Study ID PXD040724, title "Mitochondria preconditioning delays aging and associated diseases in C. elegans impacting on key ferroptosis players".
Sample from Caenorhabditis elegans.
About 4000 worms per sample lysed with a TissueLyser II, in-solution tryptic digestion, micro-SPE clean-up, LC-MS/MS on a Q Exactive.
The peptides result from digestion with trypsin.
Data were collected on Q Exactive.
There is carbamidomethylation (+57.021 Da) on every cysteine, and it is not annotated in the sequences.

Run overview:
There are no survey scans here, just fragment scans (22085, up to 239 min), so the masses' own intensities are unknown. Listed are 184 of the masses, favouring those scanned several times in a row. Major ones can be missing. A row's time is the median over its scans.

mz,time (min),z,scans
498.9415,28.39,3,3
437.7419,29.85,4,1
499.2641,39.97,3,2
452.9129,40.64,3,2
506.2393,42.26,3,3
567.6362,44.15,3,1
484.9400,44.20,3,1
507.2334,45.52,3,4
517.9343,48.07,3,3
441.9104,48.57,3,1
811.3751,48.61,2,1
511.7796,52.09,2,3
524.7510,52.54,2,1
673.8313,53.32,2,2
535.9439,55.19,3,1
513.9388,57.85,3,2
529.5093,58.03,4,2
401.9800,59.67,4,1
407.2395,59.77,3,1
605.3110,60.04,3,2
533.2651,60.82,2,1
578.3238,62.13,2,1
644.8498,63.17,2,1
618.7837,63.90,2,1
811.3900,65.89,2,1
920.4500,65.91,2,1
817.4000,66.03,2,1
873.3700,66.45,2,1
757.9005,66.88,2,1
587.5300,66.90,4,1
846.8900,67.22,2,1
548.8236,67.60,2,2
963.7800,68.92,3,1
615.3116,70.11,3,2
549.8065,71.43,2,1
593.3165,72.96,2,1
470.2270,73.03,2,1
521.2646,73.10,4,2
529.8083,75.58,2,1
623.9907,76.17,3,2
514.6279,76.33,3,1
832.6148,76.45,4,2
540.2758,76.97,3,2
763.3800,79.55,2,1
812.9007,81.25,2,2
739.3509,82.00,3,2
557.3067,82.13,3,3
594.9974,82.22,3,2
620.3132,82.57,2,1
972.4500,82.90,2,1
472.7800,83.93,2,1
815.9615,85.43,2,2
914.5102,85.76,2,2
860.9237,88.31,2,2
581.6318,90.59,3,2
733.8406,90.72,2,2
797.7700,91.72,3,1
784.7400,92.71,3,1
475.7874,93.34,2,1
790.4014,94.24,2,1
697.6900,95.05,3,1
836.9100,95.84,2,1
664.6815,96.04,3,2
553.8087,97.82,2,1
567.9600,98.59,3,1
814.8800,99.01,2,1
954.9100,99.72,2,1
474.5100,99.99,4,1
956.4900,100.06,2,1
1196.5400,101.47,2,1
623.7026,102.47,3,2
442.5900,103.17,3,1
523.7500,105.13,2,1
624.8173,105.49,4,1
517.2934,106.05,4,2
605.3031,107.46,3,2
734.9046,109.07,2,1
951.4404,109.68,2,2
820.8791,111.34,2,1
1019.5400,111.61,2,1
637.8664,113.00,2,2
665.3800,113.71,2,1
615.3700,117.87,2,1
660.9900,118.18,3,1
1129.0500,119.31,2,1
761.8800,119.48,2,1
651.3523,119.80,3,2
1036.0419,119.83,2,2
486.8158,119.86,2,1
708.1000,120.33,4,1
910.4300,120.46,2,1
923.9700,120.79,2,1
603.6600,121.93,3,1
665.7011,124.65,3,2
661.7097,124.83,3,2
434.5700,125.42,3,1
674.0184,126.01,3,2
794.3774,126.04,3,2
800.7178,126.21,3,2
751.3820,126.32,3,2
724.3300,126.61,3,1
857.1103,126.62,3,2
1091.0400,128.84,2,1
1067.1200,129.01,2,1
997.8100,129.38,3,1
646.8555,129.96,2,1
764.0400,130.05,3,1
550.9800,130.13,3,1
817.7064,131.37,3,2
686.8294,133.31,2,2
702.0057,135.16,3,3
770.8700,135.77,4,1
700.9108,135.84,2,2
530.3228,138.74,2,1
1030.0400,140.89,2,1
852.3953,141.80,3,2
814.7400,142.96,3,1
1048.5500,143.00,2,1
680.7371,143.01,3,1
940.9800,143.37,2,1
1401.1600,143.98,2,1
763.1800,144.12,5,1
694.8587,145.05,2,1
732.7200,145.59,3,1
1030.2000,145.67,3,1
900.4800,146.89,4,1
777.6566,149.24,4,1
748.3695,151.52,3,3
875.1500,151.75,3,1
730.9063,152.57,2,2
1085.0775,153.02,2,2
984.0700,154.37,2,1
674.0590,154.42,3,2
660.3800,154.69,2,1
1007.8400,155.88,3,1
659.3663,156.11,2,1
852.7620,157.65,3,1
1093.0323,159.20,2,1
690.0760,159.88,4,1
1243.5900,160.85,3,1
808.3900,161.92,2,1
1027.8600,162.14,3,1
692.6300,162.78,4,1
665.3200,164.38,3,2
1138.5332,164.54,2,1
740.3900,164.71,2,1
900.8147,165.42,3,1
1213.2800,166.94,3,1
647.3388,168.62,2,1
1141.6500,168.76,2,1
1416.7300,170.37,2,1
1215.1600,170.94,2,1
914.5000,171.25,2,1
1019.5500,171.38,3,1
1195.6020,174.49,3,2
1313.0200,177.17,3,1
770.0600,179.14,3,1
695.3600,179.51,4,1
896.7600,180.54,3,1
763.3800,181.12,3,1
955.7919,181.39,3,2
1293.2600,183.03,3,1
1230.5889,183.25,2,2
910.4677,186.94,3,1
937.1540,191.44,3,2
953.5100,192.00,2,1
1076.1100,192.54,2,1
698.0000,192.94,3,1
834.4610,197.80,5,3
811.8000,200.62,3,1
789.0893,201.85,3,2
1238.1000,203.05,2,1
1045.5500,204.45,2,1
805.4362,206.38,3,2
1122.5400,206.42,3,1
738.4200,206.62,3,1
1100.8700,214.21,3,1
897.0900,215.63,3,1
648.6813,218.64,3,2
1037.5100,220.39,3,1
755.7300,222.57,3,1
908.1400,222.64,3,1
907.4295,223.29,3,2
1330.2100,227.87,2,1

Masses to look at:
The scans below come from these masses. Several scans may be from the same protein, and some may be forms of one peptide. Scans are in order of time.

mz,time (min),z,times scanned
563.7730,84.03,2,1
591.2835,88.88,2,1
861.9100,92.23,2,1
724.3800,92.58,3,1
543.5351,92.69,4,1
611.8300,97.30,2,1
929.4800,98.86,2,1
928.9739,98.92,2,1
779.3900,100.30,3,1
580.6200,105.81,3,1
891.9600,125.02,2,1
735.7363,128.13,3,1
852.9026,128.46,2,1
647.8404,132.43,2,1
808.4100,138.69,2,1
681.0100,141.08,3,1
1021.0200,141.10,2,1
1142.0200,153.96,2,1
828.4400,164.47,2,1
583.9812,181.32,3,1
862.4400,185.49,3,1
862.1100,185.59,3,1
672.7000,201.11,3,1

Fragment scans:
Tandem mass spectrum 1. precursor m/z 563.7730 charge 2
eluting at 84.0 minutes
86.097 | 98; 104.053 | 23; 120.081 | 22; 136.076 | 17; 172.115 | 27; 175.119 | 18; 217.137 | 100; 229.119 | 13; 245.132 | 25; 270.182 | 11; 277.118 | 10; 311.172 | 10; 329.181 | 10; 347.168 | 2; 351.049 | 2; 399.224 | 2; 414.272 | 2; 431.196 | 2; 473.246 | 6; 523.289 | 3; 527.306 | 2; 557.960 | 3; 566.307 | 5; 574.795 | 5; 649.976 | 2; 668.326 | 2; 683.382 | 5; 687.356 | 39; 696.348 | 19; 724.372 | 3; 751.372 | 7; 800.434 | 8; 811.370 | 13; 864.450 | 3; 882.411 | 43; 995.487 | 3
Fragment matches: 86.097 = L/I immonium; 104.053 = M immonium; 136.076 = Y immonium; 175.119 = y1; 217.137 = a2; 245.132 = b2; 431.196 = b4; 696.348 = y6; 811.370 = y7; 882.411 = y8; 995.487 = y9
Best match: MIADMGAYVR (confident, 99%)
Source protein: Eukaryotic translation initiation factor 2 subunit 1 (eif-2alpha, Q9BKU3)

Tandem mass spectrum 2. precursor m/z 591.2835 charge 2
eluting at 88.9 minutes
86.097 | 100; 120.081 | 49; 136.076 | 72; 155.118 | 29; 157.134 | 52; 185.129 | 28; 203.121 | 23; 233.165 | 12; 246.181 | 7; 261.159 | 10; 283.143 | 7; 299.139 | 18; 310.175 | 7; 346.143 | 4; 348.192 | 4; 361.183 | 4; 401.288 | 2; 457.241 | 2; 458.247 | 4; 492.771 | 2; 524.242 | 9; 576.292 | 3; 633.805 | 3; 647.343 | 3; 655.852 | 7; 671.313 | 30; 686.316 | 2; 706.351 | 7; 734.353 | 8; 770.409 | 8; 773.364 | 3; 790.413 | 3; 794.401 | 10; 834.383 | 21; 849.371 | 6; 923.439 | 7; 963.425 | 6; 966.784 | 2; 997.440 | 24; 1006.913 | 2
Fragment matches: 86.097 = L/I immonium; 120.081 = F immonium; 136.076 = Y immonium; 157.134 = a2; 185.129 = b2; 348.192 = b3; 361.183 = y3; 524.242 = y4; 671.313 = y5; 834.383 = y6; 997.440 = y7
Best match: AIYYFYGER (confident, 99%)
Source protein: Thioredoxin domain-containing protein (CELE_W01B11.6, O45017)

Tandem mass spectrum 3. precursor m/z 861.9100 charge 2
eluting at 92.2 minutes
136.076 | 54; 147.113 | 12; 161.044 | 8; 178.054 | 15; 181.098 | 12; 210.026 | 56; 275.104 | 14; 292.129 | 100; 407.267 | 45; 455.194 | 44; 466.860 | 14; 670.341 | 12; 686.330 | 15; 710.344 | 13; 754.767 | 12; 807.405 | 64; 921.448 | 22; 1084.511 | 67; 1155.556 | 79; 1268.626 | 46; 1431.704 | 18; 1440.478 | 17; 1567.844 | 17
Fragment matches: 136.076 = Y immonium; 275.104 = b2-NH3; 292.129 = b2; 455.194 = b3; 710.344 = y6; 807.405 = y7; 921.448 = y8; 1084.511 = y9; 1155.556 = y10; 1268.626 = y11; 1431.704 = y12
Best match: YQYIAYNPTTMTTR (confident, 99%)
Source protein: Putative aminopeptidase-2 (T16G12.1, Q22531)

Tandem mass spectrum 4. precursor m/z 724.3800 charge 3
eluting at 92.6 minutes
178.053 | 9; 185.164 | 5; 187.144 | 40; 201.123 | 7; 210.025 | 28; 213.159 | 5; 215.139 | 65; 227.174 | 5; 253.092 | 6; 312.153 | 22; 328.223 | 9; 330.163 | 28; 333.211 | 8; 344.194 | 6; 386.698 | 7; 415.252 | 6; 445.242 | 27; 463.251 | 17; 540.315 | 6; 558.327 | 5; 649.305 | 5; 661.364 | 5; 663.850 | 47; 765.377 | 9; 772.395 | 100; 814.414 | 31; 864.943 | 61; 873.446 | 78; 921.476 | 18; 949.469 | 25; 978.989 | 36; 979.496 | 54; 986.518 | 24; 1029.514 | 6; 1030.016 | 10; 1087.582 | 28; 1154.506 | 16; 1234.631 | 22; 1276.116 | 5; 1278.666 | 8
Fragment matches: 187.144 = a2; 201.123 = TV internal; 215.139 = b2; 312.153 = b3-H2O; 330.163 = b3; 333.211 = y3; 415.252 = y4-NH3; 663.850 = y11^2+; 814.414 = y14^2+; 864.943 = y15^2+; 921.476 = y16^2+; 978.989 = y17^2+; 979.496 = y17^2+ iso1; 1029.514 = y18^2+; 1030.016 = y18^2+ iso1
Best match: LTDITVSDPERFPHMVSVK (fairly confident, 90%)
Source protein: U6 snRNA-associated Sm-like protein LSm2 (gut-2, P92022)
Probably mixed in: TIFTITPGSEQVR (2+), giving 463.251 = b4; 772.395 = y7; 986.518 = y9; 1234.631 = y11

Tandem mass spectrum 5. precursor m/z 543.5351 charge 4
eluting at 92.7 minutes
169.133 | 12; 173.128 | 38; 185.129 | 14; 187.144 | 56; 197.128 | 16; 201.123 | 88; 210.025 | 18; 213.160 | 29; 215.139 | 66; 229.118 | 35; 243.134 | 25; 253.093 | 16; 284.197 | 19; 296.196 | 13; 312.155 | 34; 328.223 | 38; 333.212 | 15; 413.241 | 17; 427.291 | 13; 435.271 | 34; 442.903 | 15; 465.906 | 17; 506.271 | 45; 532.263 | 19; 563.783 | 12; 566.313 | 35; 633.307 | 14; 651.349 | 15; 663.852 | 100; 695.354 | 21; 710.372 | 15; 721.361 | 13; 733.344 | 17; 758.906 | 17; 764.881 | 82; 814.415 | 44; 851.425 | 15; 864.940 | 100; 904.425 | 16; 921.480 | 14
Same neutral mass as scan 4, in a different charge state and at about the same time. Shared peaks include scan 4's b2, y3, y11^2+, y14^2+, y15^2+ and y16^2+.
Fragment matches: 173.128 = TV-CO internal; 187.144 = a2; 197.128 = b2-H2O; 201.123 = TV internal; 215.139 = b2; 229.118 = DI internal; 312.155 = b3-H2O; 333.212 = y3; 442.903 = y11^3+; 663.852 = y11^2+; 721.361 = y12^2+; 764.881 = y13^2+; 814.415 = y14^2+; 864.940 = y15^2+; 921.480 = y16^2+
Best match: LTDITVSDPERFPHMVSVK (fairly confident, 90%)
Source protein: U6 snRNA-associated Sm-like protein LSm2 (gut-2, P92022)

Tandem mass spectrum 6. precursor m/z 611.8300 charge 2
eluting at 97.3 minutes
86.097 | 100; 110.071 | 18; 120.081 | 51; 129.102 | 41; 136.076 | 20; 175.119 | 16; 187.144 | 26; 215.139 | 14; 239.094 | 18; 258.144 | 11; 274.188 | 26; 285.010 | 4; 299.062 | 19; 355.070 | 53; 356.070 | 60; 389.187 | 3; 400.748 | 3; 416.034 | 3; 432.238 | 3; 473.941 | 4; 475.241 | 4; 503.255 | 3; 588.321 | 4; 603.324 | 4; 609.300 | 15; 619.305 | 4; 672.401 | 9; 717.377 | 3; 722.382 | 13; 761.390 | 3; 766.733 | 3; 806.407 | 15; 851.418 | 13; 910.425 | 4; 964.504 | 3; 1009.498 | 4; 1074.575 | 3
Fragment matches: none made
Best match: not identified

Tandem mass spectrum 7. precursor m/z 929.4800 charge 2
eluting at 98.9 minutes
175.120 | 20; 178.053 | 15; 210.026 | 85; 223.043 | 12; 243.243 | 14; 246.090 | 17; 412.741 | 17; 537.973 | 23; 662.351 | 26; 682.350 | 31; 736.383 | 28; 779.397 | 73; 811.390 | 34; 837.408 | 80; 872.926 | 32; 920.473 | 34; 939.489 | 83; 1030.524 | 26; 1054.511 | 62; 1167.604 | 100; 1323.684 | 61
Fragment matches: 175.120 = y1; 662.351 = y12^2+; 682.350 = y6; 779.397 = y14^2+; 811.390 = y7; 939.489 = y8; 1054.511 = y9; 1167.604 = y10; 1323.684 = y12
Best match: IADSFGVLDKESGLSYR as its M+1 isotope (confident, 99%)
Source protein: Probable peroxiredoxin prdx-3 (prdx-3, Q21824)

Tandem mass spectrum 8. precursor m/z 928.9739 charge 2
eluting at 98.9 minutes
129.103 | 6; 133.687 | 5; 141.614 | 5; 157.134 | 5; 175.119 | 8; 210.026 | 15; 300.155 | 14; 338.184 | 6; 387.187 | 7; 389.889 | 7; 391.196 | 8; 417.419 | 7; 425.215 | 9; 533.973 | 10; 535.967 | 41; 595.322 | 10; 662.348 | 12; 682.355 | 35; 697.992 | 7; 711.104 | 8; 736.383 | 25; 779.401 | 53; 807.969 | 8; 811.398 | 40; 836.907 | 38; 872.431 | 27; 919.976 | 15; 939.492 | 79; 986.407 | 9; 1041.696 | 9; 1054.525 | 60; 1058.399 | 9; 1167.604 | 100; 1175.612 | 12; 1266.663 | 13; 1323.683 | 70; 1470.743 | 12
Fragment matches: 157.134 = a2; 175.119 = y1; 300.155 = b3; 338.184 = y2; 387.187 = b4; 391.196 = SFGV internal; 425.215 = y3; 595.322 = y5; 662.348 = y12^2+; 682.355 = y6; 779.401 = y14^2+; 811.398 = y7; 836.907 = y15^2+; 872.431 = y16^2+; 919.976 = parent-H2O^2+; 939.492 = y8; 1054.525 = y9; 1167.604 = y10; 1175.612 = b11; 1266.663 = y11; 1323.683 = y12; 1470.743 = y13
Best match: IADSFGVLDKESGLSYR (confident, 99%)
Source protein: Probable peroxiredoxin prdx-3 (prdx-3, Q21824)

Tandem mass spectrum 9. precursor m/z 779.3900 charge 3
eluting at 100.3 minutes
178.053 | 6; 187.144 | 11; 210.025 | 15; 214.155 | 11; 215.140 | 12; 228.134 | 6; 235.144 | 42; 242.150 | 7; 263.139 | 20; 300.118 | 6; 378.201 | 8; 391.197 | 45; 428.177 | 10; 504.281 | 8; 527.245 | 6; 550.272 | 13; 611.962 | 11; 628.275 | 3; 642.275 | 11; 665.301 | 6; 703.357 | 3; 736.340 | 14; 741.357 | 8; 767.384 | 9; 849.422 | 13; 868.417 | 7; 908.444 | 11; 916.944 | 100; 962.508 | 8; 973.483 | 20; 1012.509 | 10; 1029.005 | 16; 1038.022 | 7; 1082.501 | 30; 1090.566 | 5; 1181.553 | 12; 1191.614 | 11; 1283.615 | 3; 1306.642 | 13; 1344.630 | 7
Fragment matches: 214.155 = QL-CO internal; 228.134 = VQ internal; 235.144 = a2; 242.150 = QL internal; 263.139 = b2; 300.118 = PSD internal; 391.197 = b3; 428.177 = PSDQ internal; 504.281 = b4; 527.245 = PSDQV internal; 550.272 = y4; 642.275 = PSDQVD internal; 665.301 = y5; 703.357 = y12^2+; 736.340 = y6; 767.384 = y13^2+; 849.422 = y7; 868.417 = y15^2+; 916.944 = y16^2+; 962.508 = y8; 973.483 = y17^2+; 1012.509 = b9-H2O; 1029.005 = y18-NH3^2+; 1090.566 = y9; 1191.614 = y10; 1306.642 = y11
Best match: YVQLPSDQVDTQLLADSCRK (confident, 99%)
Source protein: U6 snRNA-associated Sm-like protein LSm2 (gut-2, P92022)

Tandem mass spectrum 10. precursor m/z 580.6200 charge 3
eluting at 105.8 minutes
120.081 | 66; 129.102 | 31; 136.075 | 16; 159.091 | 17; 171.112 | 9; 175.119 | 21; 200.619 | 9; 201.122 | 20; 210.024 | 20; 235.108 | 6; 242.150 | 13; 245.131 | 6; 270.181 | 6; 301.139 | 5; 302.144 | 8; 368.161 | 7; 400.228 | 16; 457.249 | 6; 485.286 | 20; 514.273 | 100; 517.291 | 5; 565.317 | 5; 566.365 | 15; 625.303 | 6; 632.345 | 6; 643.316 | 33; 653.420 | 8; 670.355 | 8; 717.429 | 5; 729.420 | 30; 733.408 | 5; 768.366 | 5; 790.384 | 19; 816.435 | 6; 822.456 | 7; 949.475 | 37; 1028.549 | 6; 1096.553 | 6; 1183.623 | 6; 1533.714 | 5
Fragment matches: 120.081 = F immonium; 159.091 = W immonium; 175.119 = y1; 200.619 = y4^2+; 400.228 = y4; 457.249 = y5; 485.286 = b4; 514.273 = y6; 625.303 = y7-H2O; 643.316 = y7; 733.408 = b6; 768.366 = y14-H2O^2+; 790.384 = y8; 816.435 = b7-H2O; 949.475 = b8; 1096.553 = b9
Best match: KGWIFTTDFEGGPGAR as its M+1 isotope (confident, 99%)
Source protein: Putative aminopeptidase-2 (T16G12.1, Q22531)

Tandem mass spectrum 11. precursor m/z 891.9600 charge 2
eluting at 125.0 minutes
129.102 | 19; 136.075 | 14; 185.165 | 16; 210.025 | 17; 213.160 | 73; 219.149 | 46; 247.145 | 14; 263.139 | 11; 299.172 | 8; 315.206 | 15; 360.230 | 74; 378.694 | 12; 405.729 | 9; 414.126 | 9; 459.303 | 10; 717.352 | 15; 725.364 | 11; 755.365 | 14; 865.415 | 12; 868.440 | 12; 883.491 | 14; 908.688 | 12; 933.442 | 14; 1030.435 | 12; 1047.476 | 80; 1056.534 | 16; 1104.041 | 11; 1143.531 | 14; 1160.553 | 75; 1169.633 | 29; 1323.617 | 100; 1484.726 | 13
Fragment matches: 136.075 = Y immonium; 185.165 = a2; 213.160 = b2; 219.149 = FV-CO internal; 247.145 = FV internal; 263.139 = VY internal; 360.230 = b3; 459.303 = b4; 717.352 = y6; 933.442 = y8; 1030.435 = y9-NH3; 1047.476 = y9; 1143.531 = y10-NH3; 1160.553 = y10; 1323.617 = y11
Best match: VLFVYINTDVEENAR as its M+1 isotope (fairly confident, 90%)
Source protein: Protein disulfide-isomerase 2 (pdi-2, Q17770)

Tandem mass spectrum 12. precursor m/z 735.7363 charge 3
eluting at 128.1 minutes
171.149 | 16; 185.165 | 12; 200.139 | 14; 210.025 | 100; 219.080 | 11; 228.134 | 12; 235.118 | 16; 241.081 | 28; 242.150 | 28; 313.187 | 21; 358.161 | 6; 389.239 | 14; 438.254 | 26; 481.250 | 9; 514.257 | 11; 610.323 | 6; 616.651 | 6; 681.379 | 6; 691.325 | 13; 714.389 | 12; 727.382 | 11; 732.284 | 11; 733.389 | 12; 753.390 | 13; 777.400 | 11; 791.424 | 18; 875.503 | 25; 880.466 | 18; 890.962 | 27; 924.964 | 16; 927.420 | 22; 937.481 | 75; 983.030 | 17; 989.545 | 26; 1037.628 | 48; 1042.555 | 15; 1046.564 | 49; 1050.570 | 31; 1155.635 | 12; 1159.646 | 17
Fragment matches: 242.150 = b2; 389.239 = y3; 514.257 = b5; 610.323 = b6-NH3; 733.389 = y6; 880.466 = y7; 937.481 = y8; 1042.555 = b10; 1046.564 = y19^2+; 1050.570 = y9; 1155.635 = b11
Best match: IQGTNIKEASIIGFNMVLEK (fairly confident, 90%)
Source protein: Transposase (B0513.4, O45227)

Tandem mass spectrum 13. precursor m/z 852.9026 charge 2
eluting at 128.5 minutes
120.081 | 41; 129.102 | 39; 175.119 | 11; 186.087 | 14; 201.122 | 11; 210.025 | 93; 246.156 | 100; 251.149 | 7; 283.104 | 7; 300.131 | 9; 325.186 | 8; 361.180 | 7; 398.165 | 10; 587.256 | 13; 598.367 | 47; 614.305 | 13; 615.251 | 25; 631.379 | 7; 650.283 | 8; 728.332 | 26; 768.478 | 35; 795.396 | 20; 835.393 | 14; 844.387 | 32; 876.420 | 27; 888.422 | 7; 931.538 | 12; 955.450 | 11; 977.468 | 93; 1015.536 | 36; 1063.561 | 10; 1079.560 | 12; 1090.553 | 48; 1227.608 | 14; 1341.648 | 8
Fragment matches: 120.081 = F immonium; 175.119 = y1; 246.156 = y2; 251.149 = HL internal; 361.180 = y3; 587.256 = a5; 614.305 = y10^2+; 615.251 = b5; 728.332 = b6; 795.396 = y13^2+; 844.387 = parent-NH3^2+; 876.420 = y7; 977.468 = y8; 1090.553 = y9; 1227.608 = y10; 1341.648 = y11
Best match: DTFNHLTSWLEDAR (confident, 99%)
Source protein: Ras-related protein Rab-2 (unc-108, A0A2C9C2Y0)

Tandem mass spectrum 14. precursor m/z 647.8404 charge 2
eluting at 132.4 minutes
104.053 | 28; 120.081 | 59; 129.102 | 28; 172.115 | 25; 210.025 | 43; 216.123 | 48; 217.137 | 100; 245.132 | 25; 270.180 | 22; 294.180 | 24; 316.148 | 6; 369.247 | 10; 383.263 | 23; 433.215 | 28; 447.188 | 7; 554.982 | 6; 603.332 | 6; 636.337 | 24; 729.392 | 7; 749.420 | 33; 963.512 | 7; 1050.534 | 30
Fragment matches: 104.053 = M immonium; 120.081 = F immonium; 129.102 = y1-H2O; 217.137 = a2; 245.132 = b2; 270.180 = VLG internal; 294.180 = y2; 316.148 = LSD internal; 447.188 = b4; 636.337 = y6; 749.420 = y7; 963.512 = y9; 1050.534 = y10
Best match: MLSDVLGADVFK (confident, 99%)
Source protein: Putative aminopeptidase-2 (T16G12.1, Q22531)

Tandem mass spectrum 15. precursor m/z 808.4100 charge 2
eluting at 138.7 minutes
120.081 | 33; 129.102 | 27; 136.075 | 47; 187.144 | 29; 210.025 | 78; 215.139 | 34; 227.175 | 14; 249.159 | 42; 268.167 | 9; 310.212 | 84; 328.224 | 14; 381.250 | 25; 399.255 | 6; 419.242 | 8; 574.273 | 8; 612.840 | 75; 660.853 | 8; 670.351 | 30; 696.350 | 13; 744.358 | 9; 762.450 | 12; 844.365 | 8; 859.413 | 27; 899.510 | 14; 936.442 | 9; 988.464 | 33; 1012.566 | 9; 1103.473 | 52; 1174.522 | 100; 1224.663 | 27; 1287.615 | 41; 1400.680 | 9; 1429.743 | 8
Fragment matches: 136.075 = Y immonium; 187.144 = a2; 215.139 = b2; 227.175 = LL internal; 310.212 = b3-H2O; 328.224 = b3; 419.242 = y3; 696.350 = y5; 859.413 = y6; 988.464 = y7; 1103.473 = y8; 1174.522 = y9; 1287.615 = y10; 1400.680 = y11
Best match: LTLLADEYNYMLR as its M+1 isotope (confident, 99%)
Source protein: Putative aminopeptidase-2 (T16G12.1, Q22531)

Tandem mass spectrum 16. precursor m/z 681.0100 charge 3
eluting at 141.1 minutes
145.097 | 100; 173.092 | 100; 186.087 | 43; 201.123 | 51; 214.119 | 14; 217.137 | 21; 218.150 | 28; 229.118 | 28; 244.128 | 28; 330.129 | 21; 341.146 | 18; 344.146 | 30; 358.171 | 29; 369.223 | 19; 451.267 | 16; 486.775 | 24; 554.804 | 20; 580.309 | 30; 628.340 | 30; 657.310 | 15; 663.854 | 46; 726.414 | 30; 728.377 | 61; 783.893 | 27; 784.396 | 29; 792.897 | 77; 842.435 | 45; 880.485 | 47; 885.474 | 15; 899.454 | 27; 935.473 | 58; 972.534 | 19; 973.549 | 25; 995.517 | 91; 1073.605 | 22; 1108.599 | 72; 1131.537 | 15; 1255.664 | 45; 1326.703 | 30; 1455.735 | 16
Fragment matches: 145.097 = a2; 173.092 = b2; 186.087 = AN internal; 201.123 = VE-CO internal; 214.119 = NV internal; 229.118 = VE internal; 244.128 = b3; 330.129 = EEA internal; 341.146 = b4-NH3; 358.171 = b4; 451.267 = y3; 554.804 = y9^2+; 580.309 = y4; 628.340 = y10^2+; 663.854 = y11^2+; 728.377 = y12^2+; 783.893 = y13-H2O^2+; 784.396 = y13-H2O^2+ iso1; 792.897 = y13^2+; 842.435 = y14^2+; 880.485 = y7; 899.454 = y15^2+; 995.517 = y8; 1108.599 = y9; 1255.664 = y10; 1326.703 = y11; 1455.735 = y12
Best match: TAANVEEAFIDTAKEIYR (confident, 99%)
Source protein: Ras-related protein Rab-2 (unc-108, A0A2C9C2Y0)

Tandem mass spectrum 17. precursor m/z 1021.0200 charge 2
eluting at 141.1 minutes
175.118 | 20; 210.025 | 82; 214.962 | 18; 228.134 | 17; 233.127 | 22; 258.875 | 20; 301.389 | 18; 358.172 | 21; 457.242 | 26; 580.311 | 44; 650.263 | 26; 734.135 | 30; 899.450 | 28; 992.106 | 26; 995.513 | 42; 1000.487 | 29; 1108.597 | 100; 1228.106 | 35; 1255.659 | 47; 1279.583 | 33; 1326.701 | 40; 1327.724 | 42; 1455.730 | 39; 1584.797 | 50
Same neutral mass as scan 16, at another charge and at about the same time. Shared peaks include scan 16's b4, y4, y8, y9, y10, y11, y12 and y15^2+.
Fragment matches: 175.118 = y1; 358.172 = b4; 457.242 = b5; 580.311 = y4; 899.450 = y15^2+; 995.513 = y8; 1108.597 = y9; 1255.659 = y10; 1326.701 = y11; 1455.730 = y12; 1584.797 = y13
Best match: TAANVEEAFIDTAKEIYR (confident, 99%)
Source protein: Ras-related protein Rab-2 (unc-108, A0A2C9C2Y0)

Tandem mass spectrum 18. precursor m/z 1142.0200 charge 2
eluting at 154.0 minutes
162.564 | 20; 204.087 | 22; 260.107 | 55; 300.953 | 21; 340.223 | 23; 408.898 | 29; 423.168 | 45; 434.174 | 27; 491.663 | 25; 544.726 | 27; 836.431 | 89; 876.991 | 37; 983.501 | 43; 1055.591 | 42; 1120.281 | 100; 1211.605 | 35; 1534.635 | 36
Fragment matches: 260.107 = b2; 423.168 = b3; 836.431 = y8; 983.501 = y9; 1211.605 = y11
Best match: MQYSNANDFDLFSTLTDTAK as its M+1 isotope (leaning, 75%); alternatively MQYSN(deam)ANDFDLFSTLTDTAK (doubtful, 5%); alternatively MQYSNAN(deam)DFDLFSTLTDTAK (doubtful, 5%)
A deamidated peptide is hard to tell from a heavier isotope of the unmodified one.
Source protein: Putative aminopeptidase-2 (T16G12.1, Q22531)

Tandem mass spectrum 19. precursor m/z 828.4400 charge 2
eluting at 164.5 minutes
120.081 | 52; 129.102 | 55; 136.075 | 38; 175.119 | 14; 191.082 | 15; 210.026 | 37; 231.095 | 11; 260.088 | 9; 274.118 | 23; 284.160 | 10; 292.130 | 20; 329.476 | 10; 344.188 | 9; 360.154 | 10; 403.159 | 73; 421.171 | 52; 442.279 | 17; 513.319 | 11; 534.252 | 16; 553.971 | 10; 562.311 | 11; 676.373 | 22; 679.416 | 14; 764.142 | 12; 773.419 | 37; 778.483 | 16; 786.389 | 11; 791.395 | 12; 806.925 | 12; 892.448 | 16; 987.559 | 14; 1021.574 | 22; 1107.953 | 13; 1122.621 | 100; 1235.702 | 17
Fragment matches: 129.102 = y1-H2O; 136.075 = Y immonium; 403.159 = b4-H2O; 421.171 = b4; 534.252 = b5; 791.395 = b7; 892.448 = b8; 1122.621 = y9; 1235.702 = y10
Best match: TSTMLEKTVNQYLK (fairly confident, 90%)
Source protein: RNA-directed RNA polymerase (ego-1, G5EBQ3)

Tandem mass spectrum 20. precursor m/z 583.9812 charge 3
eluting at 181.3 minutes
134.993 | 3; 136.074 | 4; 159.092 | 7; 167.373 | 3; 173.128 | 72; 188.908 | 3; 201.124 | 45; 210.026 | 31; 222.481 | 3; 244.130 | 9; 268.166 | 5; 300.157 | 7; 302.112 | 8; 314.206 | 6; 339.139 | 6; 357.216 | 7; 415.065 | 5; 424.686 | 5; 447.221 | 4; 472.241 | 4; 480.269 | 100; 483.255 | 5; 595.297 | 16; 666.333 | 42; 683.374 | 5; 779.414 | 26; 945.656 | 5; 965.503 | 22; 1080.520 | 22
Fragment matches: 159.092 = W immonium; 173.128 = a2; 201.124 = b2; 244.130 = TAA internal; 300.157 = ALD internal; 302.112 = DW internal; 314.206 = b3; 357.216 = LTAA internal; 480.269 = y4; 483.255 = y8^2+; 595.297 = y5; 666.333 = y6; 779.414 = y7; 965.503 = y8; 1080.520 = y9
Best match: SLLTAALDWLADPHAR (confident, 99%)
Source protein: Vinculin (deb-1, P19826)

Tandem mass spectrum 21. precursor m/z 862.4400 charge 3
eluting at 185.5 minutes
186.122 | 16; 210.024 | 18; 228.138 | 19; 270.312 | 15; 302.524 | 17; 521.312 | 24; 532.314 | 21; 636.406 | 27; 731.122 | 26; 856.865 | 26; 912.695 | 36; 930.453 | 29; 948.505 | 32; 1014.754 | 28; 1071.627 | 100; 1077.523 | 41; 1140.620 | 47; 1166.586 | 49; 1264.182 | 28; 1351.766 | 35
Fragment matches: 521.312 = y4; 930.453 = b9-H2O; 948.505 = y8; 1077.523 = b10; 1166.586 = y10
Best match: KANDYVAVSEVIESMADLQQFVK as its M+1 isotope (tentative, 60%)
Source protein: Vinculin (deb-1, P19826), if the peptide is right

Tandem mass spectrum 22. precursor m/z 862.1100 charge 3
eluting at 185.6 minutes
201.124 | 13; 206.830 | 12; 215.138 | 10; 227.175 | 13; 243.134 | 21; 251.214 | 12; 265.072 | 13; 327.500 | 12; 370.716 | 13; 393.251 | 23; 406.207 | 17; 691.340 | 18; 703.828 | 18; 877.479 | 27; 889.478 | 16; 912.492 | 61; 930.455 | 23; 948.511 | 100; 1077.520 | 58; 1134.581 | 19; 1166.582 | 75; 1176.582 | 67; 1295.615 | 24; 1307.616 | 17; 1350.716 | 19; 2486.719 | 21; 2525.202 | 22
Fragment matches: 215.138 = IE-CO internal; 243.134 = IE internal; 393.251 = y3; 691.340 = b6; 877.479 = y7; 930.455 = b9-H2O; 948.511 = y8; 1077.520 = b10; 1166.582 = y10; 1176.582 = b11; 1295.615 = y11
Best match: KANDYVAVSEVIESMADLQQFVK (fairly confident, 90%)
Source protein: Vinculin (deb-1, P19826)

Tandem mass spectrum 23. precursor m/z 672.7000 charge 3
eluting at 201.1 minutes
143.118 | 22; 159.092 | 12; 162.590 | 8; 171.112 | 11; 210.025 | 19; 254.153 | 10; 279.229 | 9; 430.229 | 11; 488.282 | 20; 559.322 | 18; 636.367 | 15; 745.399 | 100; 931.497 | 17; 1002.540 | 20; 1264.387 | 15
Fragment matches: 143.118 = a2; 159.092 = W immonium; 171.112 = b2; 488.282 = y4; 559.322 = y5; 745.399 = y6; 931.497 = y8; 1002.540 = y9
Best match: AVASNVSSALIASVWAALER as its M+1 isotope (fairly confident, 90%)
Source protein: Ragulator complex protein LAMTOR2 homolog (lmtr-2, Q9N2U6)

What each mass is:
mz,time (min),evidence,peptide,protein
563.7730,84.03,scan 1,MIADMGAYVR,eif-2alpha
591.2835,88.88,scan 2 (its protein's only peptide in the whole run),AIYYFYGER,Thioredoxin domain-containing protein (O45017) (rests on one peptide)
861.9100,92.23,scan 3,YQYIAYNPTTMTTR,T16G12.1
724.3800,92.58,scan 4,LTDITVSDPERFPHMVSVK,gut-2
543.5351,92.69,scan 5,LTDITVSDPERFPHMVSVK,gut-2
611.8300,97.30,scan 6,no label,-
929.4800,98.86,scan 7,IADSFGVLDKESGLSYR as its M+1 isotope,prdx-3
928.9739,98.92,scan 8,IADSFGVLDKESGLSYR,prdx-3
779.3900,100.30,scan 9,YVQLPSDQVDTQLLADSCRK,gut-2
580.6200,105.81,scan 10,KGWIFTTDFEGGPGAR as its M+1 isotope,T16G12.1
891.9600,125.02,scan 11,VLFVYINTDVEENAR as its M+1 isotope,pdi-2
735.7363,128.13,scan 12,IQGTNIKEASIIGFNMVLEK,Transposase (O45227)
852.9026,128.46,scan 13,DTFNHLTSWLEDAR,unc-108
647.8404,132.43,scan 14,MLSDVLGADVFK,T16G12.1
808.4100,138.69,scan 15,LTLLADEYNYMLR as its M+1 isotope,T16G12.1
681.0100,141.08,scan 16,TAANVEEAFIDTAKEIYR,unc-108
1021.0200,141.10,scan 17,TAANVEEAFIDTAKEIYR,unc-108
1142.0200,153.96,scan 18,MQYSNANDFDLFSTLTDTAK as its M+1 isotope (uncertain),T16G12.1
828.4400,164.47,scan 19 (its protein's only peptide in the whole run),TSTMLEKTVNQYLK,ego-1 (rests on one peptide)
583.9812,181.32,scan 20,SLLTAALDWLADPHAR,deb-1
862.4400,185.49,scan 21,KANDYVAVSEVIESMADLQQFVK as its M+1 isotope (uncertain),"deb-1, if the peptide is right"
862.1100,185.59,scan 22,KANDYVAVSEVIESMADLQQFVK,deb-1
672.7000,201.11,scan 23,AVASNVSSALIASVWAALER as its M+1 isotope,lmtr-2

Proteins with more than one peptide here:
- Scans 3, 10, 14, 15 and 18: 5 peptides of Putative aminopeptidase-2 (T16G12.1, Q22531). These scans cover residues 366-379, 481-492, 502-521, 669-681 and 1134-1149 of its 1890 residues.
- Scans 4, 5 and 9: 2 peptides of U6 snRNA-associated Sm-like protein LSm2 (gut-2, P92022). These scans cover residues 40-58 and 69-88 of its 97 residues.
- Scans 13, 16 and 17: 2 peptides of Ras-related protein Rab-2 (unc-108, A0A2C9C2Y0). These scans cover residues 101-114 and 161-178 of its 223 residues.
- Scans 20 and 22: 2 peptides of Vinculin (deb-1, P19826). These scans cover residues 219-241 and 355-370 of its 1090 residues. Scan 21 may belong here too.